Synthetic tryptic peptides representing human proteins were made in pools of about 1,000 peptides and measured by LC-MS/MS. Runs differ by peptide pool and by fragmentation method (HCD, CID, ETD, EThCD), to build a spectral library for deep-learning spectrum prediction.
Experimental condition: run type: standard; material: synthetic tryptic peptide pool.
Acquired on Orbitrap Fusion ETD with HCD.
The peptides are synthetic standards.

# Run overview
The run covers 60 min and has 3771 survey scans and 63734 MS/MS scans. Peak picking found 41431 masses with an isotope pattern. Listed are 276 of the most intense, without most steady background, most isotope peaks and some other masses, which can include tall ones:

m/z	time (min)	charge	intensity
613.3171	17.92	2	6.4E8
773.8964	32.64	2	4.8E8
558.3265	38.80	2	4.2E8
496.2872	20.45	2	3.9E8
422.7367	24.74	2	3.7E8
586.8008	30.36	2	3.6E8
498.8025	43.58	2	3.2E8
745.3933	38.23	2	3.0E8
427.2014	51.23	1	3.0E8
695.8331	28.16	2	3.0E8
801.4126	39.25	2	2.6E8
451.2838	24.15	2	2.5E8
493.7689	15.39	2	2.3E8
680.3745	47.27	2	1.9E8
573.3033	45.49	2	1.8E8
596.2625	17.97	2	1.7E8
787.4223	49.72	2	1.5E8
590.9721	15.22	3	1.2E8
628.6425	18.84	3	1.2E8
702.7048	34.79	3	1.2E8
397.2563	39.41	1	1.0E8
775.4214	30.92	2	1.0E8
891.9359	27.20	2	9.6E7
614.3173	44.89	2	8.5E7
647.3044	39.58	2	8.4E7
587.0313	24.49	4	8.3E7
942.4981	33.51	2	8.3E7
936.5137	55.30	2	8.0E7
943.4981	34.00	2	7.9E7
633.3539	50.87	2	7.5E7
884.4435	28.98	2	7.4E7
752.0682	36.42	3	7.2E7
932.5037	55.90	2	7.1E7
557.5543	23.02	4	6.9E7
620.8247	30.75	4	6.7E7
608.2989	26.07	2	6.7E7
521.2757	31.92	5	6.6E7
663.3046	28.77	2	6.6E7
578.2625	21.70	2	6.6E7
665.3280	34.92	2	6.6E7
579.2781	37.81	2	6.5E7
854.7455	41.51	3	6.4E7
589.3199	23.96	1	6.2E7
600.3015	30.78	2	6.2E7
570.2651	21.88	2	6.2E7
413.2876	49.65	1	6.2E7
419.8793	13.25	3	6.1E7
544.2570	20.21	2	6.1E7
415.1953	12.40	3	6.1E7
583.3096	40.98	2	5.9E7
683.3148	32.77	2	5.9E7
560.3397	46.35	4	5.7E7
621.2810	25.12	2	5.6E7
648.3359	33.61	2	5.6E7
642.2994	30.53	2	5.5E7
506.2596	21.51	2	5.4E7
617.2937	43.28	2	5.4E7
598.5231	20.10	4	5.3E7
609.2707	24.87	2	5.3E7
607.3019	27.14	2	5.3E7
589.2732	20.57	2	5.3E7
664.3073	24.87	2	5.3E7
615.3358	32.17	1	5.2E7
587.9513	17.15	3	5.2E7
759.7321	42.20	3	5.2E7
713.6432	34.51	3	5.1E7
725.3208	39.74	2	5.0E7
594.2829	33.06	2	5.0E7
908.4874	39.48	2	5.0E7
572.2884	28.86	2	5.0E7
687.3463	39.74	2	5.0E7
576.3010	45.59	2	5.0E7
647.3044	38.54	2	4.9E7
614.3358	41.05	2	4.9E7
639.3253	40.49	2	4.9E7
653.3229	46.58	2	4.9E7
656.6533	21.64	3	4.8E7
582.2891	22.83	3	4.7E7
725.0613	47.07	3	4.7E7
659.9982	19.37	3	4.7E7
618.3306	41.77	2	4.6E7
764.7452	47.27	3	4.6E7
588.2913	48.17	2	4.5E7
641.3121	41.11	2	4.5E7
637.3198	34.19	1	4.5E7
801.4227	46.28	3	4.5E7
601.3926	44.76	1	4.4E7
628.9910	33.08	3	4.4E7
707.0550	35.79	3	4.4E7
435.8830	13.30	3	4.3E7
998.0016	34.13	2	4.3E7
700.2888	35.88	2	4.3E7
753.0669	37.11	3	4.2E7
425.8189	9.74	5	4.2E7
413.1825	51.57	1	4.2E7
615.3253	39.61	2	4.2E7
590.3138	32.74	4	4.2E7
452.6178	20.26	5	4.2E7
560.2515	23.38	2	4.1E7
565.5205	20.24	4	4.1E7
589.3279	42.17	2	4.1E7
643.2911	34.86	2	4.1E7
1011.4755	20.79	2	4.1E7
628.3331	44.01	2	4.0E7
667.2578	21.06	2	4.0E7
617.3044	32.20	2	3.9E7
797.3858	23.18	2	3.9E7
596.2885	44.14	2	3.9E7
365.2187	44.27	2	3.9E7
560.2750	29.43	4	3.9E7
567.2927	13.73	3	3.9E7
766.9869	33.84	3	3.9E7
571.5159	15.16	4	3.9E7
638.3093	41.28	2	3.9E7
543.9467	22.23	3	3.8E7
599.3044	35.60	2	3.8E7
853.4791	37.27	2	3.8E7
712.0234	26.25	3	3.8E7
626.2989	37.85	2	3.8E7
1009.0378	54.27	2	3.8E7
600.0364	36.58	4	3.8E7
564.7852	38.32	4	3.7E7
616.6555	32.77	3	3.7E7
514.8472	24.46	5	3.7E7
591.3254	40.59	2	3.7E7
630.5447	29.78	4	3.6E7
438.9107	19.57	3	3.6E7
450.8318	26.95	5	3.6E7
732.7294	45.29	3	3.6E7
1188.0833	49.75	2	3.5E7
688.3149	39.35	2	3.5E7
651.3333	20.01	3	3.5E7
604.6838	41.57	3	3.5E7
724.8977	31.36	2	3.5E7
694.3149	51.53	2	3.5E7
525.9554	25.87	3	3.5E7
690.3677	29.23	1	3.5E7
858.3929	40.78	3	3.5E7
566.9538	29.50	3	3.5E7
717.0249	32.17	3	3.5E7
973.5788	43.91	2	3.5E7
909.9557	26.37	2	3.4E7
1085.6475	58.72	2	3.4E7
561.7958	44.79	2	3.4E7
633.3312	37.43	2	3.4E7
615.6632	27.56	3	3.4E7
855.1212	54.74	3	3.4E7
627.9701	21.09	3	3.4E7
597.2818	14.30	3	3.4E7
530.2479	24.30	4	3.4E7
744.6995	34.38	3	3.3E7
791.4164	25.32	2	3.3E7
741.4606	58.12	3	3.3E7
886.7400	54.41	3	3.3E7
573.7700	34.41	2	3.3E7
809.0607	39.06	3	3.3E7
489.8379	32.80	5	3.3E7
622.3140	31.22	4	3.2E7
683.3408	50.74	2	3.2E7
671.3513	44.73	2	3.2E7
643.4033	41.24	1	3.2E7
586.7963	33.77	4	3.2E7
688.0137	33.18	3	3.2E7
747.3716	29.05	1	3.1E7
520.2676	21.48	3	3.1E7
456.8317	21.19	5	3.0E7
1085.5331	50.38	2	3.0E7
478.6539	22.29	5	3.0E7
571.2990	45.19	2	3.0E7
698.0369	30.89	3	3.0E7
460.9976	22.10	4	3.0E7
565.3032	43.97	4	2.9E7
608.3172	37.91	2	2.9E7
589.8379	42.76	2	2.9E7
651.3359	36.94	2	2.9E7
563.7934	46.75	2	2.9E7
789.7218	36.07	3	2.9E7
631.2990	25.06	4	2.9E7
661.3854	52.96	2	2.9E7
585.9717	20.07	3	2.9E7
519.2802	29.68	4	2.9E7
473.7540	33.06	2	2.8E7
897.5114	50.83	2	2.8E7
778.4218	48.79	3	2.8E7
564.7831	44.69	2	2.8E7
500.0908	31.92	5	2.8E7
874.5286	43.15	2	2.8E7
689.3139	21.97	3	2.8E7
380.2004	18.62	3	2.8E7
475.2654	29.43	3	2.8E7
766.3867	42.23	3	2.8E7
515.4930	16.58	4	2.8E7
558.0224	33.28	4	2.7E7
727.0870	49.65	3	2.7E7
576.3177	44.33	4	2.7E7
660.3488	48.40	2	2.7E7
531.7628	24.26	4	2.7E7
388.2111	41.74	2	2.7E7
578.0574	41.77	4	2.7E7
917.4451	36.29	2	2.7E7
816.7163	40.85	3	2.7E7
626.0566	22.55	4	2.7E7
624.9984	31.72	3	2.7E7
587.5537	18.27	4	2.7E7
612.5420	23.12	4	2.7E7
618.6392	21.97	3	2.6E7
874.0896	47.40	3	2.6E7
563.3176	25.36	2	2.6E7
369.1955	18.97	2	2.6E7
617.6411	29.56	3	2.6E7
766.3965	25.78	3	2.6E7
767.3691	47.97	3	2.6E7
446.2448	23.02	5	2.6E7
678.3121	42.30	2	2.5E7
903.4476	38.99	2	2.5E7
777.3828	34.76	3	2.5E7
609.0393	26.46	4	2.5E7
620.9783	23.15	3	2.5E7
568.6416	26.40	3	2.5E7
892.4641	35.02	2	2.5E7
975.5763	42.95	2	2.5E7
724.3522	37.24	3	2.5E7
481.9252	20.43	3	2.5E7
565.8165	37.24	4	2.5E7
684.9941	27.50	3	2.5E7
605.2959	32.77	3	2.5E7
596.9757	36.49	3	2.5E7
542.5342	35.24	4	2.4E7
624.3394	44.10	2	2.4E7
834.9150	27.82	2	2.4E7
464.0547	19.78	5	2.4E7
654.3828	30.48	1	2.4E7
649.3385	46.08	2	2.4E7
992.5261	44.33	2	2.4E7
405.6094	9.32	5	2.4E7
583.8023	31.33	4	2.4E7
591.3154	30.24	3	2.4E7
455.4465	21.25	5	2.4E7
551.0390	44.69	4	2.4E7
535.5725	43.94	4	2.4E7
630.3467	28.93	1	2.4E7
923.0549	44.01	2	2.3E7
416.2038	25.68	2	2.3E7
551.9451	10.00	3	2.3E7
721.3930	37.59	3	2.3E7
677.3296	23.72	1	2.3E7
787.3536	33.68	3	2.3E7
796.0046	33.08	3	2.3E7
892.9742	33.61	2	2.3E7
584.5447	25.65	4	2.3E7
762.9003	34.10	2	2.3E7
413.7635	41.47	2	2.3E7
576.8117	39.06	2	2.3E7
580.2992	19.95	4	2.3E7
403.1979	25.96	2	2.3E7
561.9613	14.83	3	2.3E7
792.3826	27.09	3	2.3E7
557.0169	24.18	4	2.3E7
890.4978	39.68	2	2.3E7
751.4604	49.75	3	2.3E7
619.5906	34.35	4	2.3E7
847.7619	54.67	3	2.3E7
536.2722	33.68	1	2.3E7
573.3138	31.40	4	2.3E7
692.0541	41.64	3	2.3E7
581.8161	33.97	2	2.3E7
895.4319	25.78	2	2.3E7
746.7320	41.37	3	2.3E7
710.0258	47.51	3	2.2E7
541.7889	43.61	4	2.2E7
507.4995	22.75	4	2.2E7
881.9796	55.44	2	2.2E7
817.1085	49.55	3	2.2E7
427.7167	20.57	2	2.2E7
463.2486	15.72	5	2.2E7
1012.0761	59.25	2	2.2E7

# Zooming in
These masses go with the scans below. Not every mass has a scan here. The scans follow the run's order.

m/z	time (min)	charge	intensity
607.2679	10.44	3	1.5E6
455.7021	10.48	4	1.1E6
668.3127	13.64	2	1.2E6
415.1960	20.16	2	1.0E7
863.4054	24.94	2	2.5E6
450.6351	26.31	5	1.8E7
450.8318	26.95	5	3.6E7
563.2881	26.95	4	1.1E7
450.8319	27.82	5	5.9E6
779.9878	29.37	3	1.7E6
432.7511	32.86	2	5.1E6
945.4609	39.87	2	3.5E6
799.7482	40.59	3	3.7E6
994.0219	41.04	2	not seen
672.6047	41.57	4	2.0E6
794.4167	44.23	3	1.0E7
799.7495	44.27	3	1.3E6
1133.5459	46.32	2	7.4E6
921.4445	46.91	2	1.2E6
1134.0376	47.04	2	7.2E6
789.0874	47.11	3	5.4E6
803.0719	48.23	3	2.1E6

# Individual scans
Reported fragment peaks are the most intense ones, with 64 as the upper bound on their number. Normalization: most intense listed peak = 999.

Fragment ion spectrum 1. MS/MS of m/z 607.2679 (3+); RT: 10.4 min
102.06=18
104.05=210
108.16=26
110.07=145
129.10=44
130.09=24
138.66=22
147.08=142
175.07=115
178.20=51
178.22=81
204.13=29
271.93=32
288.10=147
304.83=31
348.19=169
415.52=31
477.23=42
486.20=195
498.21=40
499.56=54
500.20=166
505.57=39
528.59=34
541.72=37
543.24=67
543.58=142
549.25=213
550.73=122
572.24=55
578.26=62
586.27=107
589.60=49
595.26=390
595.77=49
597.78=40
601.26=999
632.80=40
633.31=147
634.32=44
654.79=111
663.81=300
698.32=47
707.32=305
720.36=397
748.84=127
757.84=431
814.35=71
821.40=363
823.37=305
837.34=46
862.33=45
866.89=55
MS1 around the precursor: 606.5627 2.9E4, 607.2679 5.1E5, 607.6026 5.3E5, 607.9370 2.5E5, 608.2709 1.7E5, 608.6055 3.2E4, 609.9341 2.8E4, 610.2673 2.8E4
Suggested sequence: SSMTSHGSSHTSGVESGGK (very high, 99%)
Marked peaks: 204.13 y2, 348.19 y4, 477.23 y5, 633.31 y7, 720.36 y8, 821.40 y9, 595.26 y13(2+), 663.81 y14(2+), 707.32 y15(2+), 757.84 y16(2+), 505.57 y16(3+), 823.37 y17(2+), 549.25 y17(3+), 866.89 y18(2+), 578.26 y18(3+), 175.07 b2, 862.33 b9, 500.20 b10(2+), 550.73 b11(2+), 837.34 b18(2+), 129.10 y1-H2O, 130.09 y1-NH3, 586.27 y13-H2O(2+), 654.79 y14-H2O(2+), 698.32 y15-H2O(2+), 748.84 y16-H2O(2+), 814.35 y17-H2O(2+), 288.10 b3-H2O, 541.72 b11-H2O(2+), 147.08 a2, 601.26 p-H2O(3+), 102.06 imm E, 104.05 imm M, 110.07 imm H, 595.77 y13(2+) isotope, 634.32 y7 isotope

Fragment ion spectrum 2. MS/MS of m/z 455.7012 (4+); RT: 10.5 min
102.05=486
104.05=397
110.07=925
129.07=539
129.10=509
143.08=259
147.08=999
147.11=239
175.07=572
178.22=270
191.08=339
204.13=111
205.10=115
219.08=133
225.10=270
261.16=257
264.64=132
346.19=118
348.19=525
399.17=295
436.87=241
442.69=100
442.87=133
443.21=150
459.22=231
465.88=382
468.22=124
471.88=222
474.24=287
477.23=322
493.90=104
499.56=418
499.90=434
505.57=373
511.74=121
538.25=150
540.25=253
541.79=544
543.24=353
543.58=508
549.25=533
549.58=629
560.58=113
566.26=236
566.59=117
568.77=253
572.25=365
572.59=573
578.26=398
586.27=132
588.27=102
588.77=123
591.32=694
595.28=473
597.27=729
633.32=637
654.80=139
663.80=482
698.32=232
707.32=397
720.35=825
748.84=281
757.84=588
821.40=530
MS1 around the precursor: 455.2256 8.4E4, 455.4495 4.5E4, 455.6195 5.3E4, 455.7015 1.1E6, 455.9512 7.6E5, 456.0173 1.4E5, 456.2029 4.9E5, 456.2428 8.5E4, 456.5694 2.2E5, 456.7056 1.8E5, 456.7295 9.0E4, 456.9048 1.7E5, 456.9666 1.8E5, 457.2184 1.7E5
The same neutral mass as scan 1, at another charge and at about the same time. Shared peaks include scan 1's y9, y13(2+), y14(2+), y15(2+), y16(2+), y16(3+), y17(3+) and y18(3+).
Suggested sequence: SSMTSHGSSHTSGVESGGK (very high, 99%)
Marked peaks: 147.11 y1, 204.13 y2, 261.16 y3, 348.19 y4, 477.23 y5, 633.32 y7, 720.35 y8, 821.40 y9, 595.28 y13(2+), 663.80 y14(2+), 442.87 y14(3+), 707.32 y15(2+), 471.88 y15(3+), 757.84 y16(2+), 505.57 y16(3+), 549.25 y17(3+), 578.26 y18(3+), 175.07 b2, 129.10 y1-H2O, 459.22 y5-H2O, 586.27 y13-H2O(2+), 654.80 y14-H2O(2+), 698.32 y15-H2O(2+), 748.84 y16-H2O(2+), 147.08 a2, 191.08 internal SM-CO, 219.08 internal SM, 225.10 internal SH, 102.05 imm E, 104.05 imm M, 110.07 imm H, 443.21 y14(3+) isotope, 549.58 y17(3+) isotope

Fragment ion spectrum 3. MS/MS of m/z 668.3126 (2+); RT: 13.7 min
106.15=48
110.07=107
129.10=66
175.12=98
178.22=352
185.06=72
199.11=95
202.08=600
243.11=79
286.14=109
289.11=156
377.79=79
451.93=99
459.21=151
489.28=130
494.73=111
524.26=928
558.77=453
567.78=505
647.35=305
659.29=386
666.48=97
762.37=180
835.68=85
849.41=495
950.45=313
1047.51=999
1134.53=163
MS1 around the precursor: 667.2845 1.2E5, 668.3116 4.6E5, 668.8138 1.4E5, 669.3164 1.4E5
Suggested sequence: SNSPTSDSASVQR (very high, 99%)
Marked peaks: 175.12 y1, 489.28 y4, 647.35 y6, 762.37 y7, 849.41 y8, 950.45 y9, 1047.51 y10, 524.26 y10(2+), 1134.53 y11, 567.78 y11(2+), 202.08 b2, 289.11 b3, 558.77 y11-H2O(2+), 185.06 b2-NH3, 199.11 internal PT, 286.14 internal SPT

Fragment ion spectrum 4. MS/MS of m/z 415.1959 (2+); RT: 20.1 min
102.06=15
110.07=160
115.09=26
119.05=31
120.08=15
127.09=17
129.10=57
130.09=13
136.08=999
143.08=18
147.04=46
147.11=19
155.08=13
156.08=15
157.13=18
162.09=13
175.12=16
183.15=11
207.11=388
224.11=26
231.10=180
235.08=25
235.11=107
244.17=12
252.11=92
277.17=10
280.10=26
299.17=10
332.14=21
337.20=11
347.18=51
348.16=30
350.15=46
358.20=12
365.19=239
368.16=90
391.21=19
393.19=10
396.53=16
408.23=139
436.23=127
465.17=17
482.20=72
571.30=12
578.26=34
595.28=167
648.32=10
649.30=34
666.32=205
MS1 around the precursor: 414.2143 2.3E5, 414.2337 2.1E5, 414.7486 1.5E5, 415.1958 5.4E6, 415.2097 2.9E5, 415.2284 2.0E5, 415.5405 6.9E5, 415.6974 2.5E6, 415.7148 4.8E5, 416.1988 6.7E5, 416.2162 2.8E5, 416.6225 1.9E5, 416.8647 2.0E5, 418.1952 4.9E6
Suggested sequence: YALNHPD (very high, 99%)
Marked peaks: 231.10 y2, 368.16 y3, 482.20 y4, 595.28 y5, 666.32 y6, 235.11 b2, 350.15 y3-H2O, 465.17 y4-NH3, 578.26 y5-NH3, 648.32 y6-H2O, 649.30 y6-NH3, 207.11 a2, 224.11 internal NH-CO, 252.11 internal NH, 299.17 internal ALN, 365.19 internal LNH, 436.23 internal ALNH, 110.07 imm H, 136.08 imm Y

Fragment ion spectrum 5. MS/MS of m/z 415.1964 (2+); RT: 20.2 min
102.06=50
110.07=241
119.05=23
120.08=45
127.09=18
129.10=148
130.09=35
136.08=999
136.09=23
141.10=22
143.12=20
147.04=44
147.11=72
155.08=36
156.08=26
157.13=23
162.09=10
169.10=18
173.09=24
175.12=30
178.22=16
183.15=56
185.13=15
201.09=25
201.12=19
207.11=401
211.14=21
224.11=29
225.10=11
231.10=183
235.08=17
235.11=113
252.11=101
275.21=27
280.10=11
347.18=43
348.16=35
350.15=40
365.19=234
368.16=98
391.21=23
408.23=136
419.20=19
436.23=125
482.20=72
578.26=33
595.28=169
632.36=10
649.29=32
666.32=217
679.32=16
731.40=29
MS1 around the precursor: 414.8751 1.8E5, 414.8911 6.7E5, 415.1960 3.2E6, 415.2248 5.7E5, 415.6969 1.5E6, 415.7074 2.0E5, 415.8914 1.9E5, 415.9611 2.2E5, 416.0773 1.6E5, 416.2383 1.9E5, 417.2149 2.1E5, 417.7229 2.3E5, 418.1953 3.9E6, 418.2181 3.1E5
The same precursor as scan 4 and at about the same time. The peaks in common include scan 4's b2, y2, y3, y4, y5 and y6.
Suggested sequence: YALNHPD (very high, 99%)
Marked peaks: 231.10 y2, 368.16 y3, 482.20 y4, 595.28 y5, 666.32 y6, 235.11 b2, 350.15 y3-H2O, 578.26 y5-NH3, 649.29 y6-NH3, 679.32 b6-NH3, 207.11 a2, 157.13 internal AL-CO, 185.13 internal AL, 224.11 internal NH-CO, 252.11 internal NH, 365.19 internal LNH, 436.23 internal ALNH, 110.07 imm H, 136.08 imm Y

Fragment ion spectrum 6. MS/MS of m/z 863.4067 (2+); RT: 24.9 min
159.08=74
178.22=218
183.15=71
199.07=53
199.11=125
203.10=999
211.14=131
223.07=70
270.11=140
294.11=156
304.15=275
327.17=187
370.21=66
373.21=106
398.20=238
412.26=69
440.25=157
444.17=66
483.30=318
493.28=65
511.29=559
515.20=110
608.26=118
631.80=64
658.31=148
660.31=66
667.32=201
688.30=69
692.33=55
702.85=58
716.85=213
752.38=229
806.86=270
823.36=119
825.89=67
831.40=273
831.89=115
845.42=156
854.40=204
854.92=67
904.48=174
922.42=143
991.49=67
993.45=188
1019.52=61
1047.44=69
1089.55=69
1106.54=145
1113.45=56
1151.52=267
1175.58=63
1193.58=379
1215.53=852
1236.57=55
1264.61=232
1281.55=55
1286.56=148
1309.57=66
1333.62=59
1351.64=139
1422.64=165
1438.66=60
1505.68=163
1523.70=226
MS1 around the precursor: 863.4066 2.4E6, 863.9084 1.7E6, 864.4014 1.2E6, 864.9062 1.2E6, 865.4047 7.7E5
Suggested sequence: ASESSASSDGPHPVITPS (high, 90%)
Marked peaks: 203.10 y2, 304.15 y3, 904.48 y9, 1019.52 y10, 1106.54 y11, 1193.58 y12, 1264.61 y13, 1351.64 y14, 1438.66 y15, 159.08 b2, 1113.45 b12, 1309.57 b14, 1422.64 b15, 1523.70 b16, 1175.58 y12-H2O, 1333.62 y14-H2O, 667.32 y14-H2O(2+), 270.11 b3-H2O, 444.17 b5-H2O, 515.20 b6-H2O, 1505.68 b16-H2O, 854.40 p-H2O(2+)

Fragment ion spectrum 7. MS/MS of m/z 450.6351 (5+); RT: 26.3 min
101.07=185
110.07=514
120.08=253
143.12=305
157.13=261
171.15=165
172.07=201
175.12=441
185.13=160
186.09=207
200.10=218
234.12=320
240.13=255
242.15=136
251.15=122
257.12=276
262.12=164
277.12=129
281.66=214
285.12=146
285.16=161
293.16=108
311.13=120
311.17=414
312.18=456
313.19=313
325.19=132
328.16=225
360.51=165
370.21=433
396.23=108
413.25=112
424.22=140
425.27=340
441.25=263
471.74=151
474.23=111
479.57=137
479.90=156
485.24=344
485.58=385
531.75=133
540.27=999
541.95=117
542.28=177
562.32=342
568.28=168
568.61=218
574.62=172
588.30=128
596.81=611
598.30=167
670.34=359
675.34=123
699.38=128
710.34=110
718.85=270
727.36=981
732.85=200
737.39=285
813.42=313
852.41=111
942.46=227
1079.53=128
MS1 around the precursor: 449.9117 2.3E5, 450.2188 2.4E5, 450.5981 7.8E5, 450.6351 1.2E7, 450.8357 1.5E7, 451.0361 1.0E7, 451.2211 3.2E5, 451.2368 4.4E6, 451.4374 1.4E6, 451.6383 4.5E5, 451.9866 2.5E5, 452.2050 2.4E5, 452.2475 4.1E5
Suggested sequence: IAQGAANGINFLHENHHIHR (very high, 99%)
Marked peaks: 175.12 y1, 312.18 y2, 425.27 y3, 562.32 y4, 281.66 y4(2+), 699.38 y5, 813.42 y6, 942.46 y7, 471.74 y7(2+), 1079.53 y8, 540.27 y8(2+), 360.51 y8(3+), 596.81 y9(2+), 670.34 y10(2+), 727.36 y11(2+), 485.24 y11(3+), 541.95 y13(3+), 185.13 b2, 313.19 b3, 370.21 b4, 441.25 b5, 531.75 y8-NH3(2+), 588.30 y9-NH3(2+), 424.22 b5-NH3, 157.13 a2, 413.25 a5, 172.07 internal NG, 186.09 internal QG, 200.10 internal AQ, 234.12 internal NF-CO, 251.15 internal LH, 257.12 internal AQG, 262.12 internal NF, 285.16 internal NGI, 328.16 internal AQGA, 101.07 imm Q, 110.07 imm H, 120.08 imm F, 485.58 y11(3+) isotope, 542.28 y13(3+) isotope

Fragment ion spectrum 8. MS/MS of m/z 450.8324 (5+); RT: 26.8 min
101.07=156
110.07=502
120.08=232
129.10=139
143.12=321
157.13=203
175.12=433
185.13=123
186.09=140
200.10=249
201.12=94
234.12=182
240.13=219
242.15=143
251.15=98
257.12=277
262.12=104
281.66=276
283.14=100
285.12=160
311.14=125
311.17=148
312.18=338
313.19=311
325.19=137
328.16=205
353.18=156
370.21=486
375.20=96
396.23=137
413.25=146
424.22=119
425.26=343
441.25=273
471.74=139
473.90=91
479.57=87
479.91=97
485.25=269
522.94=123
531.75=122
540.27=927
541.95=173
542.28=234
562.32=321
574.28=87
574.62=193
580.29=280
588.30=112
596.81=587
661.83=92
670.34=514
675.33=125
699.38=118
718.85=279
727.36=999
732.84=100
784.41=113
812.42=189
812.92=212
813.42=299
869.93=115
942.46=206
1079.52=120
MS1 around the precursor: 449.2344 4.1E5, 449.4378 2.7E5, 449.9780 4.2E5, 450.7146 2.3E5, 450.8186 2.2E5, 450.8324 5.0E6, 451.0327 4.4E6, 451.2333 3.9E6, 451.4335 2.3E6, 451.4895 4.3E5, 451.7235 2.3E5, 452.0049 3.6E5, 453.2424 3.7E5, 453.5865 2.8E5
Compared with scan 7, this peptide measures about 0.99 Da heavier. Shared peaks include scan 7's y7(2+), y8, y8(2+), y9(2+), y10(2+), y11(2+), y11(3+) and y13(3+).
Suggested sequence: IAQGAAN[+0.9840]GINFLHENHHIHR (high, 95%)
Marked peaks: 175.12 y1, 312.18 y2, 425.26 y3, 562.32 y4, 281.66 y4(2+), 699.38 y5, 813.42 y6, 942.46 y7, 471.74 y7(2+), 1079.52 y8, 540.27 y8(2+), 596.81 y9(2+), 670.34 y10(2+), 727.36 y11(2+), 485.25 y11(3+), 522.94 y12(3+), 812.42 y13(2+), 541.95 y13(3+), 869.93 y14(2+), 580.29 y14(3+), 185.13 b2, 313.19 b3, 370.21 b4, 441.25 b5, 531.75 y8-NH3(2+), 588.30 y9-NH3(2+), 661.83 y10-NH3(2+), 718.85 y11-NH3(2+), 353.18 b4-NH3, 424.22 b5-NH3, 157.13 a2, 413.25 a5, 186.09 internal QG, 200.10 internal AQ, 234.12 internal NF-CO, 251.15 internal LH, 257.12 internal AQG, 262.12 internal NF, 328.16 internal AQGA, 375.20 internal INF, 101.07 imm Q, 110.07 imm H, 120.08 imm F, 542.28 y13(3+) isotope, 812.92 y13(2+) isotope

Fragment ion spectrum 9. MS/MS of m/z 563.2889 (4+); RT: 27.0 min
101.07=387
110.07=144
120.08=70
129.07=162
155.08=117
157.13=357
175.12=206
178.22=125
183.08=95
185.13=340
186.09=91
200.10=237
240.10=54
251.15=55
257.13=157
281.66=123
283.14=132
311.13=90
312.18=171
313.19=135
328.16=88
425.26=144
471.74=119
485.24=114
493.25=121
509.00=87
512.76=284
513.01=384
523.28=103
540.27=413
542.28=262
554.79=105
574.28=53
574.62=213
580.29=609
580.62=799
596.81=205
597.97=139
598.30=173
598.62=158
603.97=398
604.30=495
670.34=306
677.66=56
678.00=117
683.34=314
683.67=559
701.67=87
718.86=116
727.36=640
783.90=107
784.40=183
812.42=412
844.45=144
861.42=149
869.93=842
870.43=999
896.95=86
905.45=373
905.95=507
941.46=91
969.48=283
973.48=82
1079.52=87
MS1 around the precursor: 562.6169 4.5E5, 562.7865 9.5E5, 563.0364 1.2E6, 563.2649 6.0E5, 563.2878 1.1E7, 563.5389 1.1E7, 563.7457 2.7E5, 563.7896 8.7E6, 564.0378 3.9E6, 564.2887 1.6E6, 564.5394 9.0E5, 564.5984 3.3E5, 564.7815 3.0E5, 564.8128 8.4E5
The same neutral mass as scan 8, in a different charge state and at about the same time. Shared peaks include that scan's y8(2+), y9(2+), y10(2+), y11(2+), y11(3+), y13(2+), y14(2+) and y14(3+).
Suggested sequence: IAQGAAN[+0.9840]GINFLHENHHIHR (very high, 99%)
Marked peaks: 175.12 y1, 312.18 y2, 425.26 y3, 281.66 y4(2+), 471.74 y7(2+), 1079.52 y8, 540.27 y8(2+), 596.81 y9(2+), 670.34 y10(2+), 727.36 y11(2+), 485.24 y11(3+), 783.90 y12(2+), 812.42 y13(2+), 869.93 y14(2+), 580.29 y14(3+), 905.45 y15(2+), 603.97 y15(3+), 969.48 y17(2+), 185.13 b2, 313.19 b3, 718.86 y11-NH3(2+), 861.42 y14-NH3(2+), 157.13 a2, 129.07 internal GA, 186.09 internal QG, 200.10 internal AQ, 251.15 internal LH, 257.13 internal AQG, 328.16 internal AQGA, 101.07 imm Q, 110.07 imm H, 120.08 imm F, 580.62 y14(3+) isotope, 604.30 y15(3+) isotope, 784.40 y12(2+) isotope, 870.43 y14(2+) isotope, 905.95 y15(2+) isotope

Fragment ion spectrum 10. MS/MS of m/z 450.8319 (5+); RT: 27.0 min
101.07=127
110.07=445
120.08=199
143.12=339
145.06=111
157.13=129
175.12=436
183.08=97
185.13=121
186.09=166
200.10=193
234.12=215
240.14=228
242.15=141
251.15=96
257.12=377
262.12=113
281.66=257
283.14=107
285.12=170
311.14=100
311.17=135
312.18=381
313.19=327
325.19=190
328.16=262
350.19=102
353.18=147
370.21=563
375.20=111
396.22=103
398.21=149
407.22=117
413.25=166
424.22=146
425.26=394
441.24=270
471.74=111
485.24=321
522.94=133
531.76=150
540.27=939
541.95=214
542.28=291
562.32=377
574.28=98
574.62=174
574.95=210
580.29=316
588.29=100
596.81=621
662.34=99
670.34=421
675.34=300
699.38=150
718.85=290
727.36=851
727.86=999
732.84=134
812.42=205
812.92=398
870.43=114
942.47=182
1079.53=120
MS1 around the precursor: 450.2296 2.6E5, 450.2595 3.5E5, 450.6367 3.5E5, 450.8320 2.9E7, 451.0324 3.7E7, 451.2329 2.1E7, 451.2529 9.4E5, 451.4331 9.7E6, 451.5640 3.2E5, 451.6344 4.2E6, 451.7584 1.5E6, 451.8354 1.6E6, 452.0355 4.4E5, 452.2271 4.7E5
The same precursor as scan 8 and at about the same time. The peaks in common include that scan's y9(2+), y10(2+), y11(2+), y11(3+), y12(3+), y13(2+), y13(3+) and y14(3+).
Suggested sequence: IAQGAAN[+0.9840]GINFLHENHHIHR (moderate, 80%); alternatively IAQGAANGIN[+0.9840]FLHENHHIHR (very low, 15%)
Same sequence; the site is what is uncertain.
Marked peaks, taking the likeliest candidate: 175.12 y1, 312.18 y2, 425.26 y3, 562.32 y4, 281.66 y4(2+), 699.38 y5, 350.19 y5(2+), 407.22 y6(2+), 942.47 y7, 471.74 y7(2+), 1079.53 y8, 540.27 y8(2+), 596.81 y9(2+), 398.21 y9(3+), 670.34 y10(2+), 727.36 y11(2+), 485.24 y11(3+), 522.94 y12(3+), 812.42 y13(2+), 541.95 y13(3+), 580.29 y14(3+), 185.13 b2, 313.19 b3, 370.21 b4, 441.24 b5, 531.76 y8-NH3(2+), 588.29 y9-NH3(2+), 718.85 y11-NH3(2+), 353.18 b4-NH3, 424.22 b5-NH3, 157.13 a2, 413.25 a5, 186.09 internal QG, 200.10 internal AQ, 234.12 internal NF-CO, 251.15 internal LH, 257.12 internal AQG, 262.12 internal NF, 328.16 internal AQGA, 375.20 internal INF, 101.07 imm Q, 110.07 imm H, 120.08 imm F, 542.28 y13(3+) isotope, 727.86 y11(2+) isotope, 812.92 y13(2+) isotope

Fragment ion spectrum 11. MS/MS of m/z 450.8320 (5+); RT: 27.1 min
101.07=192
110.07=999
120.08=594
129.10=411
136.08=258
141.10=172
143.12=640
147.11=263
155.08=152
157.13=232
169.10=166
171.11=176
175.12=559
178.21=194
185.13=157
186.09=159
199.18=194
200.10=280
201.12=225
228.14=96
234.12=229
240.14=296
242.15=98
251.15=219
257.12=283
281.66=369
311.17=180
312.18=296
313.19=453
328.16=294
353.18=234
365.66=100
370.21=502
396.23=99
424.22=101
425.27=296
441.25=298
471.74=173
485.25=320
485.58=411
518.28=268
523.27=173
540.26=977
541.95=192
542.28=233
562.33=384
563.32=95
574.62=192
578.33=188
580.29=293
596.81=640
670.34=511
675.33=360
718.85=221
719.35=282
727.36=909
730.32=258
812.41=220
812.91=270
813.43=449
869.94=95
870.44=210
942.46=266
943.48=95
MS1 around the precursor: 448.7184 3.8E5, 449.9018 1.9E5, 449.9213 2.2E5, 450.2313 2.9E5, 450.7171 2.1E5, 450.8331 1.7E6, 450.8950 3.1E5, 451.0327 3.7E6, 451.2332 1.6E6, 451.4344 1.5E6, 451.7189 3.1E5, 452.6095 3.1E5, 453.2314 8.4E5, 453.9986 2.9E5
Same precursor as scan 8 and at about the same time. Shared peaks include that scan's y9(2+), y10(2+), y11(2+), y11(3+), y13(2+), y13(3+), y14(2+) and y14(3+).
Suggested sequence: IAQGAAN[+0.9840]GINFLHENHHIHR (high, 95%)
Marked peaks: 175.12 y1, 312.18 y2, 425.27 y3, 562.33 y4, 281.66 y4(2+), 813.43 y6, 942.46 y7, 471.74 y7(2+), 540.26 y8(2+), 596.81 y9(2+), 670.34 y10(2+), 727.36 y11(2+), 485.25 y11(3+), 812.41 y13(2+), 541.95 y13(3+), 869.94 y14(2+), 580.29 y14(3+), 185.13 b2, 313.19 b3, 370.21 b4, 441.25 b5, 718.85 y11-NH3(2+), 353.18 b4-NH3, 424.22 b5-NH3, 157.13 a2, 143.12 internal GI-CO, 171.11 internal GI, 186.09 internal QG, 200.10 internal AQ, 228.14 internal IN, 251.15 internal LH, 257.12 internal AQG, 328.16 internal AQGA, 101.07 imm Q, 110.07 imm H, 120.08 imm F, 485.58 y11(3+) isotope, 542.28 y13(3+) isotope, 563.32 y4 isotope, 719.35 y11-NH3(2+) isotope, 812.91 y13(2+) isotope, 943.48 y7 isotope

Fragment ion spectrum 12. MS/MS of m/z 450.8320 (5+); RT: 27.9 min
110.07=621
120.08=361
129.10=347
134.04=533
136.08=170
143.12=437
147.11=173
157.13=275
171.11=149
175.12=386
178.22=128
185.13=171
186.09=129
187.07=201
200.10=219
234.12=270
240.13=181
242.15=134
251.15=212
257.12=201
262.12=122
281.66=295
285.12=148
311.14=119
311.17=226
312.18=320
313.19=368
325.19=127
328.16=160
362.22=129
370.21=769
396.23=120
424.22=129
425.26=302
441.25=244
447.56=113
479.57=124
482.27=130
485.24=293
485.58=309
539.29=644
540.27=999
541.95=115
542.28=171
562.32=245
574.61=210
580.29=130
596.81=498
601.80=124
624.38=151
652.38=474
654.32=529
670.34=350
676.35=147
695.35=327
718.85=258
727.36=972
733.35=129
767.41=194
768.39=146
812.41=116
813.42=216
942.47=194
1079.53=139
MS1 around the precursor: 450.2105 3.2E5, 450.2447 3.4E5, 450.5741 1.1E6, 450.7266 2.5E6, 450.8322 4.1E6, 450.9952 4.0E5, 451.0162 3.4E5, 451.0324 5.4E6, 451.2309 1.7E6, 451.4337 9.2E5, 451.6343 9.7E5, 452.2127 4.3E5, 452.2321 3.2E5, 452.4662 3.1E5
Same precursor as scan 11. Recurring here: scan 11's y8(2+), y9(2+), y10(2+), y11(2+), y11(3+), y13(2+), y13(3+) and y14(3+).
Suggested sequence: IAQGAAN[+0.9840]GINFLHENHHIHR (high, 95%)
Marked peaks: 175.12 y1, 312.18 y2, 425.26 y3, 562.32 y4, 281.66 y4(2+), 813.42 y6, 942.47 y7, 1079.53 y8, 540.27 y8(2+), 596.81 y9(2+), 670.34 y10(2+), 727.36 y11(2+), 485.24 y11(3+), 812.41 y13(2+), 541.95 y13(3+), 580.29 y14(3+), 185.13 b2, 313.19 b3, 370.21 b4, 441.25 b5, 718.85 y11-NH3(2+), 424.22 b5-NH3, 157.13 a2, 143.12 internal GI-CO, 171.11 internal GI, 186.09 internal QG, 187.07 internal AN[+0.9840], 200.10 internal AQ, 234.12 internal NF-CO, 251.15 internal LH, 257.12 internal AQG, 262.12 internal NF, 328.16 internal AQGA, 110.07 imm H, 120.08 imm F, 485.58 y11(3+) isotope, 542.28 y13(3+) isotope

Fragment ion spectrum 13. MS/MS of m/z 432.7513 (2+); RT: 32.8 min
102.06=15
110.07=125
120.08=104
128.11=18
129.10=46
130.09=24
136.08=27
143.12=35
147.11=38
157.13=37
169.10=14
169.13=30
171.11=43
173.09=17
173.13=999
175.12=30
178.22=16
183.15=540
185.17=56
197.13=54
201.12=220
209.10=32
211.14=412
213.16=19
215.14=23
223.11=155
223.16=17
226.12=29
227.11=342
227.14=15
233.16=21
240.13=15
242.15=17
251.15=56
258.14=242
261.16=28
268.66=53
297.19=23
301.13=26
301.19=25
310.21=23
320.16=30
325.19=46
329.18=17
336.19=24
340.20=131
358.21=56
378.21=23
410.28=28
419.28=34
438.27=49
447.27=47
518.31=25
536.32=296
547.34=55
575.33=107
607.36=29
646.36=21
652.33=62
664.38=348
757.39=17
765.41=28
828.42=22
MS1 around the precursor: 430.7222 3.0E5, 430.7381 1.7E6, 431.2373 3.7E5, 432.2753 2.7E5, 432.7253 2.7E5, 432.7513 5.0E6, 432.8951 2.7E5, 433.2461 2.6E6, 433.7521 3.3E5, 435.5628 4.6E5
Suggested sequence: SLGAPVLHA (very high, 99%)
Marked peaks: 227.11 y2, 340.20 y3, 536.32 y5, 268.66 y5(2+), 607.36 y6, 664.38 y7, 201.12 b2, 258.14 b3, 329.18 b4, 209.10 y2-H2O, 240.13 b3-H2O, 173.13 a2, 301.19 a4, 143.12 internal LG-CO, 169.10 internal AP, 169.13 internal PV-CO, 171.11 internal LG, 185.17 internal VL-CO, 197.13 internal PV, 213.16 internal VL, 223.16 internal LH-CO, 226.12 internal GAP, 242.15 internal LGA, 251.15 internal LH, 310.21 internal PVL, 325.19 internal GAPV, 447.27 internal PVLH, 110.07 imm H

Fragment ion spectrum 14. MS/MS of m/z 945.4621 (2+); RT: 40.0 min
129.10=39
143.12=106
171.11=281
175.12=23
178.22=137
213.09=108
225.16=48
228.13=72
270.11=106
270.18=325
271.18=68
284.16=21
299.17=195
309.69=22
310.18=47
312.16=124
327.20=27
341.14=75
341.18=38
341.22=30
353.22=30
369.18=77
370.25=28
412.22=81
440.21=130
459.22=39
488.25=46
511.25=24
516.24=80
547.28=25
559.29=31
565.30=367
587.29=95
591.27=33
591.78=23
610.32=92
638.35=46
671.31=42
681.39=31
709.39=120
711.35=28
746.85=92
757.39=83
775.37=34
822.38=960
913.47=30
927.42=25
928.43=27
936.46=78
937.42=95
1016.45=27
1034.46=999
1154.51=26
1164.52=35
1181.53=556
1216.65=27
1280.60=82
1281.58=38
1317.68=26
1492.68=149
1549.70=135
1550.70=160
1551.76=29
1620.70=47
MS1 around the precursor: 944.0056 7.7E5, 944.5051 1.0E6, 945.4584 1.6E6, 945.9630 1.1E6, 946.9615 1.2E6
Suggested sequence: AVVAGPDVFPDPC[+57.0215]PGTYK (very high, 99%)
Marked peaks: 310.18 y2, 565.30 y5, 822.38 y7, 937.42 y8, 1034.46 y9, 1181.53 y10, 591.27 y10(2+), 1280.60 y11, 1492.68 y13, 746.85 y13(2+), 1549.70 y14, 171.11 b2, 270.18 b3, 341.22 b4, 610.32 b7, 709.39 b8, 129.10 y1-H2O, 547.28 y5-H2O, 1016.45 y9-H2O, 143.12 a2, 681.39 a8, 936.46 p-H2O(2+), 213.09 internal PD, 228.13 internal VAG, 270.11 internal GPD, 312.16 internal PDV, 327.20 internal VVAG, 341.14 internal AGPD, 369.18 internal GPDV, 459.22 internal PDVF, 671.31 internal PDVFPD, 591.78 y10(2+) isotope, 1550.70 y14 isotope

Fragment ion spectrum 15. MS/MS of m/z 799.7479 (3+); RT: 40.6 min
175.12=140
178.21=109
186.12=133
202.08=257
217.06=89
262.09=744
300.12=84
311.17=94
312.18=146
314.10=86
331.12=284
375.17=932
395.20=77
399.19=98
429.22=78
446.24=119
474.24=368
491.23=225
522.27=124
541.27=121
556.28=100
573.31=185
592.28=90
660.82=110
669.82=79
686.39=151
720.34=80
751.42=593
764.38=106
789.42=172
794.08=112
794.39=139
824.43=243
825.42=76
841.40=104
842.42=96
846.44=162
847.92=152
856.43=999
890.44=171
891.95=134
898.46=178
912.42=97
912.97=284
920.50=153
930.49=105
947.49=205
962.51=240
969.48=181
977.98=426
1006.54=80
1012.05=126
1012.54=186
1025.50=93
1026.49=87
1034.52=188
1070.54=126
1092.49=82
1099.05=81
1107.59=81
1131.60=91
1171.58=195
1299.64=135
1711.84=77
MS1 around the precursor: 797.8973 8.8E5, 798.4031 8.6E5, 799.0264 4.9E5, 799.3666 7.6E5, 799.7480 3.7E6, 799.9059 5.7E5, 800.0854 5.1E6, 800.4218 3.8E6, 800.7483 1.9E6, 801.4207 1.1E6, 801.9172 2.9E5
Suggested sequence: M[+15.9949]NLVVIPDSLQTTAM[+15.9949]PQTLHR (very high, 99%)
Marked peaks: 175.12 y1, 312.18 y2, 751.42 y6, 969.48 y8, 1070.54 y9, 1171.58 y10, 1299.64 y11, 1711.84 y15, 856.43 y15(2+), 912.97 y16(2+), 962.51 y17(2+), 1012.05 y18(2+), 262.09 b2, 375.17 b3, 474.24 b4, 573.31 b5, 686.39 b6, 1006.54 y9-CH4SO, 1107.59 y10-CH4SO, 824.43 y15-CH4SO(2+), 847.92 y15-NH3(2+), 930.49 y17-CH4SO(2+), 311.17 b3-CH4SO, 556.28 b5-NH3, 446.24 a4, 794.08 p-NH3(3+), 300.12 internal PDS, 1012.54 y18(2+) isotope
Another precursor seems to contribute: SNELGDVGVHC[+57.0215]VLQGLQTPSC[+57.0215]K, charge 3, m/z 800.05; its peaks: 202.08 b2, 331.12 b3, 491.23 y4, 592.28 y5, 720.34 y6, 890.44 y8

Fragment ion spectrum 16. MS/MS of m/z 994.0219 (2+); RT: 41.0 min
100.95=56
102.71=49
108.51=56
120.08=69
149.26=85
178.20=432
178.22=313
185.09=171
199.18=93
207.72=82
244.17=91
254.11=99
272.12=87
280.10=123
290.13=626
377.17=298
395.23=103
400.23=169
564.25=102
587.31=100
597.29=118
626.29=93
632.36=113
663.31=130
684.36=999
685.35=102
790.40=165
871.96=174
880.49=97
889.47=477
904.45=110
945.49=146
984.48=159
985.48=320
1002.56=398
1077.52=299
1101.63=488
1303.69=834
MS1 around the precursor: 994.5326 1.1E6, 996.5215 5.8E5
Suggested sequence: ILPEEHAVLVSDPPLSPSS (high, 90%)
Marked peaks: 290.13 y3, 377.17 y4, 587.31 y6, 684.36 y7, 985.48 y10, 790.40 b7, 889.47 b8, 1002.56 b9, 1101.63 b10, 1303.69 b12, 272.12 y3-H2O, 199.18 a2, 185.09 internal SP, 395.23 internal PPLS, 663.31 internal PEEHAV, 685.35 y7 isotope

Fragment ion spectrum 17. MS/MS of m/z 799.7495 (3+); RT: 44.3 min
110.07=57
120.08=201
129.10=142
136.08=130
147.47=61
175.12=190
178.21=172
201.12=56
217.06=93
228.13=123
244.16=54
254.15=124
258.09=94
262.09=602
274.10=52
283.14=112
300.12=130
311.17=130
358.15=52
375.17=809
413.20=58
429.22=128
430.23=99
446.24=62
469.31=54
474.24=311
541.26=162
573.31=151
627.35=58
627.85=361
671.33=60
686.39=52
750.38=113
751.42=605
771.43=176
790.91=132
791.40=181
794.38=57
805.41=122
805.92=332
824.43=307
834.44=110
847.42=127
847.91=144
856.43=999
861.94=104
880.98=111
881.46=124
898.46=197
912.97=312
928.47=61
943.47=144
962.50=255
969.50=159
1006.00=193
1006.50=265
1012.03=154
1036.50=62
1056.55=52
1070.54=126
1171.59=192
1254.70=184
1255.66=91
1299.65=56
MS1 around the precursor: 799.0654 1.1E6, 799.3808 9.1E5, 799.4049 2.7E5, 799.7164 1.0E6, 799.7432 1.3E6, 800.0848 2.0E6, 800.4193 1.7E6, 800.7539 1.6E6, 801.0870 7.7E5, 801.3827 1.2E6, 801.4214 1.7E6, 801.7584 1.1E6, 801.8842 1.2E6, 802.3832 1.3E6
Same precursor as scan 15, but 4 min later. Shared peaks include scan 15's y8, y9, y10, y11, y15(2+), y16(2+), y17(2+) and y18(2+).
Suggested sequence: M[+15.9949]NLVVIPDSLQTTAM[+15.9949]PQTLHR (very high, 99%)
Marked peaks: 175.12 y1, 751.42 y6, 969.50 y8, 1070.54 y9, 1171.59 y10, 1299.65 y11, 750.38 y13(2+), 856.43 y15(2+), 912.97 y16(2+), 962.50 y17(2+), 1012.03 y18(2+), 262.09 b2, 375.17 b3, 474.24 b4, 573.31 b5, 686.39 b6, 824.43 y15-CH4SO(2+), 847.42 y15-H2O(2+), 847.91 y15-NH3(2+), 880.98 y16-CH4SO(2+), 311.17 b3-CH4SO, 358.15 b3-NH3, 446.24 a4, 201.12 internal SL, 228.13 internal NL, 300.12 internal PDS, 413.20 internal IPDS, 430.23 internal SLQT, 541.26 internal PDSLQ, 110.07 imm H, 881.46 y16-CH4SO(2+) isotope

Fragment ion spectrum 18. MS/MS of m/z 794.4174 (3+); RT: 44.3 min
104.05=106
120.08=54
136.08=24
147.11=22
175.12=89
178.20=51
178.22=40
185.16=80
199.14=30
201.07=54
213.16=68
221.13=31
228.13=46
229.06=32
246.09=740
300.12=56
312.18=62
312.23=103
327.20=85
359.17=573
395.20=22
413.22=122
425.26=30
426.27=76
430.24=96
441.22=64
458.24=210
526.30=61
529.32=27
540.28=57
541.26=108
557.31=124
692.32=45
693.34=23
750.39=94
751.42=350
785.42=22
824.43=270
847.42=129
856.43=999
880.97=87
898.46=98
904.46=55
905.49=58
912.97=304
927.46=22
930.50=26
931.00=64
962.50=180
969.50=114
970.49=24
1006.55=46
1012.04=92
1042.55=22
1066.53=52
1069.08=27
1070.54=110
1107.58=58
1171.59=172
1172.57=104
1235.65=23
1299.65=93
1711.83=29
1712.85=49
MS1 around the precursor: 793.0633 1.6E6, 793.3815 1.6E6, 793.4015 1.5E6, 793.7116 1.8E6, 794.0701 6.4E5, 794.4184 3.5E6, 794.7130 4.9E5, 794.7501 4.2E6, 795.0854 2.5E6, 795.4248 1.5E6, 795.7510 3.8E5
Compared with scan 15, the neutral mass is about 15.99 Da lighter. Recurring here: scan 15's y9, y10, y11, y15, y15(2+), y16(2+), y17(2+) and y18(2+). Shifted by that mass: scan 15's b2 to 246.09, b3 to 359.17, b4 to 458.24, b5 to 557.31.
Suggested sequence: MNLVVIPDSLQTTAM[+15.9949]PQTLHR (very high, 99%)
Marked peaks: 175.12 y1, 312.18 y2, 425.26 y3, 751.42 y6, 898.46 y7, 1070.54 y9, 1171.59 y10, 1299.65 y11, 750.39 y13(2+), 1711.83 y15, 856.43 y15(2+), 912.97 y16(2+), 962.50 y17(2+), 1012.04 y18(2+), 246.09 b2, 359.17 b3, 458.24 b4, 557.31 b5, 969.50 b9, 905.49 y8-CH4SO, 1006.55 y9-CH4SO, 1107.58 y10-CH4SO, 1235.65 y11-CH4SO, 824.43 y15-CH4SO(2+), 847.42 y15-H2O(2+), 880.97 y16-CH4SO(2+), 904.46 y16-NH3(2+), 930.50 y17-CH4SO(2+), 229.06 b2-NH3, 441.22 b4-NH3, 540.28 b5-NH3, 430.24 a4, 529.32 a5, 185.16 internal LV-CO, 199.14 internal VV, 213.16 internal LV, 228.13 internal NL, 300.12 internal PDS, 312.23 internal LVV, 327.20 internal NLV, 426.27 internal NLVV, 541.26 internal PDSLQ, 104.05 imm M, 970.49 b9 isotope, 1712.85 y15 isotope

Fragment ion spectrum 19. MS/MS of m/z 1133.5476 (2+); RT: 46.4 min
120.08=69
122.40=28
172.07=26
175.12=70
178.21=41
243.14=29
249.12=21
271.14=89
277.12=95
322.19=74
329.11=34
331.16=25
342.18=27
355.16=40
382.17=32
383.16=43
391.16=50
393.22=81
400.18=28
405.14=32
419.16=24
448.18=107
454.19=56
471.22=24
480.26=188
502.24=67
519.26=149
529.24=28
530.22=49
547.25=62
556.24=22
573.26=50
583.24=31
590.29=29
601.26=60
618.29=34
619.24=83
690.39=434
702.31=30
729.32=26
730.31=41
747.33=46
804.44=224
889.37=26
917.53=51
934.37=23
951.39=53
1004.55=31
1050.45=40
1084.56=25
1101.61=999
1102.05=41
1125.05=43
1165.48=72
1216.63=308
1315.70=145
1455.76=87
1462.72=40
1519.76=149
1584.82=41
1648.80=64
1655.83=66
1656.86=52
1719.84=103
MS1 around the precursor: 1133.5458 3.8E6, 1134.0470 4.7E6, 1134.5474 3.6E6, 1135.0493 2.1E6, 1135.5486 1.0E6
Suggested sequence: FENGVAEGM[+15.9949]VDPSLNPISAFR (very high, 99%)
Marked peaks: 175.12 y1, 322.19 y2, 393.22 y3, 480.26 y4, 690.39 y6, 804.44 y7, 917.53 y8, 1004.55 y9, 1101.61 y10, 1216.63 y11, 1315.70 y12, 1462.72 y13, 1519.76 y14, 1648.80 y15, 1719.84 y16, 277.12 b2, 391.16 b3, 448.18 b4, 547.25 b5, 618.29 b6, 747.33 b7, 951.39 b9, 1050.45 b10, 1165.48 b11, 1455.76 y14-CH4SO, 1584.82 y15-CH4SO, 1655.83 y16-CH4SO, 529.24 b5-H2O, 530.22 b5-NH3, 601.26 b6-NH3, 729.32 b7-H2O, 730.31 b7-NH3, 934.37 b9-NH3, 249.12 a2, 519.26 a5, 590.29 a6, 172.07 internal NG, 271.14 internal NGV, 342.18 internal NGVA, 400.18 internal ENGV, 405.14 internal AEGM[+15.9949], 419.16 internal GM[+15.9949]VD, 120.08 imm F, 1656.86 y16-CH4SO isotope

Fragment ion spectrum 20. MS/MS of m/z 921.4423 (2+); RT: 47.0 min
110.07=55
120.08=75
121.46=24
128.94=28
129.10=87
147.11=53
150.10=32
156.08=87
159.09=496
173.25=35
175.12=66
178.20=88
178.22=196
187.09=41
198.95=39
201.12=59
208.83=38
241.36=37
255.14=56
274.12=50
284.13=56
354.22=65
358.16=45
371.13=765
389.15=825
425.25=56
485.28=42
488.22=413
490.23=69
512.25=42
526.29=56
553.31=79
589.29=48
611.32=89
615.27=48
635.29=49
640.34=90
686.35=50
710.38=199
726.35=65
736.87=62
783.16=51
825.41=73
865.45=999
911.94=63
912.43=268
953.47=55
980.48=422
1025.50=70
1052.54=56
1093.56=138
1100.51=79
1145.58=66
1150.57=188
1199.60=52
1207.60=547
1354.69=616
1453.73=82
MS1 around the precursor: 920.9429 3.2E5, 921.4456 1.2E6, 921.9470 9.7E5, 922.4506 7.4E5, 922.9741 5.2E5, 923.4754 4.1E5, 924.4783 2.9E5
Suggested sequence: DSWVFGGIDPQSGAAVVH (very high, 99%)
Marked peaks: 156.08 y1, 255.14 y2, 354.22 y3, 425.25 y4, 553.31 y6, 640.34 y7, 865.45 y9, 980.48 y10, 1093.56 y11, 1150.57 y12, 1207.60 y13, 1354.69 y14, 1453.73 y15, 389.15 b3, 488.22 b4, 635.29 b5, 371.13 b3-H2O, 912.43 p-H2O(2+), 274.12 internal SW, 512.25 internal PQSGAA, 110.07 imm H, 120.08 imm F, 159.09 imm W

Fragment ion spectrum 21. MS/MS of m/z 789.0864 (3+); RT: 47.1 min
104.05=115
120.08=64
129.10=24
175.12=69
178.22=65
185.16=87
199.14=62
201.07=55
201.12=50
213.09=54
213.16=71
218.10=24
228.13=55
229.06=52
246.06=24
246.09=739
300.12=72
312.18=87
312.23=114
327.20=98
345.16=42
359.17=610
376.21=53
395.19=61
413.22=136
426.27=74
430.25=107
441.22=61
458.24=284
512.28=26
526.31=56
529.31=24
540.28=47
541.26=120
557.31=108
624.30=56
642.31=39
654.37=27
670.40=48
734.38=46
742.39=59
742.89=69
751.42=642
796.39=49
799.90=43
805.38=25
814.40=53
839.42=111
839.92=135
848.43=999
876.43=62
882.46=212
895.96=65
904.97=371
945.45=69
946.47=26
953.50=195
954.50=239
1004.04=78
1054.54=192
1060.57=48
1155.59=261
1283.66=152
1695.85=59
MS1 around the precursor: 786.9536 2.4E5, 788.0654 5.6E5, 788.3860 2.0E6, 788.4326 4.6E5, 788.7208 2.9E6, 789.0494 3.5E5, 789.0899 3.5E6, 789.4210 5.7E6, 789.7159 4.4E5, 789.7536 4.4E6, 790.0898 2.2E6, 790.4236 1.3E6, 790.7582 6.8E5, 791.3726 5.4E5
Against scan 18, the neutral mass is about 15.99 Da lighter. Shared peaks include scan 18's b2, b3, b4, b5, y1, y2 and y6. Moved by the same mass, divided by the ion's charge: scan 18's y9 to 1054.54, y10 to 1155.59, y11 to 1283.66, y13(2+) to 742.39, y15 to 1695.85.
Suggested sequence: MNLVVIPDSLQTTAMPQTLHR (very high, 99%)
Marked peaks: 175.12 y1, 312.18 y2, 526.31 y4, 654.37 y5, 751.42 y6, 376.21 y6(2+), 953.50 y8, 1054.54 y9, 1155.59 y10, 1283.66 y11, 742.39 y13(2+), 799.90 y14(2+), 1695.85 y15, 848.43 y15(2+), 904.97 y16(2+), 954.50 y17(2+), 1004.04 y18(2+), 1060.57 y19(2+), 246.09 b2, 359.17 b3, 458.24 b4, 557.31 b5, 670.40 b6, 882.46 b8, 839.42 y15-H2O(2+), 839.92 y15-NH3(2+), 895.96 y16-H2O(2+), 229.06 b2-NH3, 441.22 b4-NH3, 540.28 b5-NH3, 218.10 a2, 430.25 a4, 529.31 a5, 185.16 internal LV-CO, 199.14 internal VV, 201.12 internal SL, 213.09 internal PD, 213.16 internal LV, 228.13 internal NL, 300.12 internal PDS, 312.23 internal LVV, 327.20 internal NLV, 426.27 internal NLVV, 541.26 internal PDSLQ, 642.31 internal PDSLQT, 104.05 imm M, 742.89 y13(2+) isotope

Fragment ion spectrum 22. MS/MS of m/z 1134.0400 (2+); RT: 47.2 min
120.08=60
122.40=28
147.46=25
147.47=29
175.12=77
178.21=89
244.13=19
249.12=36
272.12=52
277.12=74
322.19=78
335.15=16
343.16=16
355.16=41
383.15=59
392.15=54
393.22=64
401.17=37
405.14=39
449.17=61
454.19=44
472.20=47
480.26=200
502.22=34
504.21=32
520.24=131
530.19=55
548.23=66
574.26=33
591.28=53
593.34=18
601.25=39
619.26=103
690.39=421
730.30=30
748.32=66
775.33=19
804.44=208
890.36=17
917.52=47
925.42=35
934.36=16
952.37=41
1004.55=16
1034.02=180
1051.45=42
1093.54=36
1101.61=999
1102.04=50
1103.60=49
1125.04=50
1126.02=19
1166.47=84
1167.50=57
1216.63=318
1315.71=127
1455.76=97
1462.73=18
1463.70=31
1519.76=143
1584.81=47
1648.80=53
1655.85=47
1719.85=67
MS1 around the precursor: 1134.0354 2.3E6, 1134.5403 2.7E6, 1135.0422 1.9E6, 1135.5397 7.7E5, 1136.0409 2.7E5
Compared with scan 19, this peptide measures about 0.98 Da heavier. Recurring here: scan 19's y9, y10, y11, y12, y13, y14, y15 and y16. Moved by the same mass: scan 19's b3 to 392.15, b4 to 449.17, b5 to 548.23, b7 to 748.32, b9 to 952.37.
Suggested sequence: FEN[+0.9840]GVAEGM[+15.9949]VDPSLNPISAFR (very high, 99%)
Marked peaks: 175.12 y1, 322.19 y2, 393.22 y3, 480.26 y4, 593.34 y5, 690.39 y6, 804.44 y7, 917.52 y8, 1004.55 y9, 1101.61 y10, 1216.63 y11, 1315.71 y12, 1462.73 y13, 1519.76 y14, 1648.80 y15, 1719.85 y16, 277.12 b2, 392.15 b3, 449.17 b4, 548.23 b5, 748.32 b7, 952.37 b9, 1051.45 b10, 1166.47 b11, 1455.76 y14-CH4SO, 1584.81 y15-CH4SO, 1655.85 y16-CH4SO, 730.30 b7-H2O, 934.36 b9-H2O, 249.12 a2, 520.24 a5, 1102.04 p-CH4SO(2+), 1125.04 p-H2O(2+), 272.12 internal N[+0.9840]GV, 343.16 internal N[+0.9840]GVA, 401.17 internal EN[+0.9840]GV, 405.14 internal AEGM[+15.9949], 120.08 imm F

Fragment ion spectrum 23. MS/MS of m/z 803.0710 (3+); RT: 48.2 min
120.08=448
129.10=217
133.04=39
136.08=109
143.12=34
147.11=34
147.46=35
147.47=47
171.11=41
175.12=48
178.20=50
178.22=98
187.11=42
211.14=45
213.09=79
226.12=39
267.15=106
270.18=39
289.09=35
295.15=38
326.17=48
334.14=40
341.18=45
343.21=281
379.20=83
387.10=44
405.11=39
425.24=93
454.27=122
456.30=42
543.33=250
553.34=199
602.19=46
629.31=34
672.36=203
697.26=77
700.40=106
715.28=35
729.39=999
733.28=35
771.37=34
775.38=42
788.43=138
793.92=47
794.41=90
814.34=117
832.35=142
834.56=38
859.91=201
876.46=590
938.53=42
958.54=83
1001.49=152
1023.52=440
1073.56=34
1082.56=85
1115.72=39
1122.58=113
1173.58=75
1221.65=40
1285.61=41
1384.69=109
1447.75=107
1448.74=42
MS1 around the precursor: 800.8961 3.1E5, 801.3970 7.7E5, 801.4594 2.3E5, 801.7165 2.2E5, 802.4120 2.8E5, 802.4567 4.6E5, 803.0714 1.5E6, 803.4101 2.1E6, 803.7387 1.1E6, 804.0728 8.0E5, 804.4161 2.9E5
Suggested sequence: EDC[+57.0215]QSLVKPDIVFFGESLPAR (very high, 99%)
Marked peaks: 175.12 y1, 343.21 y3, 456.30 y4, 543.33 y5, 672.36 y6, 729.39 y7, 876.46 y8, 1023.52 y9, 1122.58 y10, 1447.75 y13, 788.43 y14(2+), 405.11 b3, 733.28 b6, 832.35 b7, 1285.61 b11, 1384.69 b12, 1073.56 y19-NH3(2+), 387.10 b3-H2O, 602.19 b5-H2O, 715.28 b6-H2O, 814.34 b7-H2O, 859.91 b15-NH3(2+), 211.14 internal LP, 213.09 internal PD, 267.15 internal FF-CO, 289.09 internal C[+57.0215]Q, 295.15 internal FF, 326.17 internal PDI, 334.14 internal FGE, 341.18 internal KPD, 425.24 internal PDIV, 454.27 internal KPDI, 120.08 imm F, 133.04 imm C(cam), 1448.74 y13 isotope

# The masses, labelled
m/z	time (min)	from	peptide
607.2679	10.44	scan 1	SSMTSHGSSHTSGVESGGK
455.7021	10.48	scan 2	SSMTSHGSSHTSGVESGGK
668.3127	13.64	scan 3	SNSPTSDSASVQR
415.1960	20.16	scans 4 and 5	YALNHPD
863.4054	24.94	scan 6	ASESSASSDGPHPVITPS
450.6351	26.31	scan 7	IAQGAANGINFLHENHHIHR
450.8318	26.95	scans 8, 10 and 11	IAQGAAN[+0.9840]GINFLHENHHIHR
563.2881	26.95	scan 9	IAQGAAN[+0.9840]GINFLHENHHIHR
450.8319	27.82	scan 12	IAQGAAN[+0.9840]GINFLHENHHIHR
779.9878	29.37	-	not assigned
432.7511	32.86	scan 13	SLGAPVLHA
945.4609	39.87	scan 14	AVVAGPDVFPDPC[+57.0215]PGTYK
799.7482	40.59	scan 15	M[+15.9949]NLVVIPDSLQTTAM[+15.9949]PQTLHR
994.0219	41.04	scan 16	ILPEEHAVLVSDPPLSPSS
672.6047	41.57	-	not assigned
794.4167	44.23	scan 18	MNLVVIPDSLQTTAM[+15.9949]PQTLHR
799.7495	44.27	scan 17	M[+15.9949]NLVVIPDSLQTTAM[+15.9949]PQTLHR
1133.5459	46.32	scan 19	FENGVAEGM[+15.9949]VDPSLNPISAFR
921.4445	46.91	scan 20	DSWVFGGIDPQSGAAVVH
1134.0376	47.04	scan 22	FEN[+0.9840]GVAEGM[+15.9949]VDPSLNPISAFR
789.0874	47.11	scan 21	MNLVVIPDSLQTTAMPQTLHR
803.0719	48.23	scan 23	EDC[+57.0215]QSLVKPDIVFFGESLPAR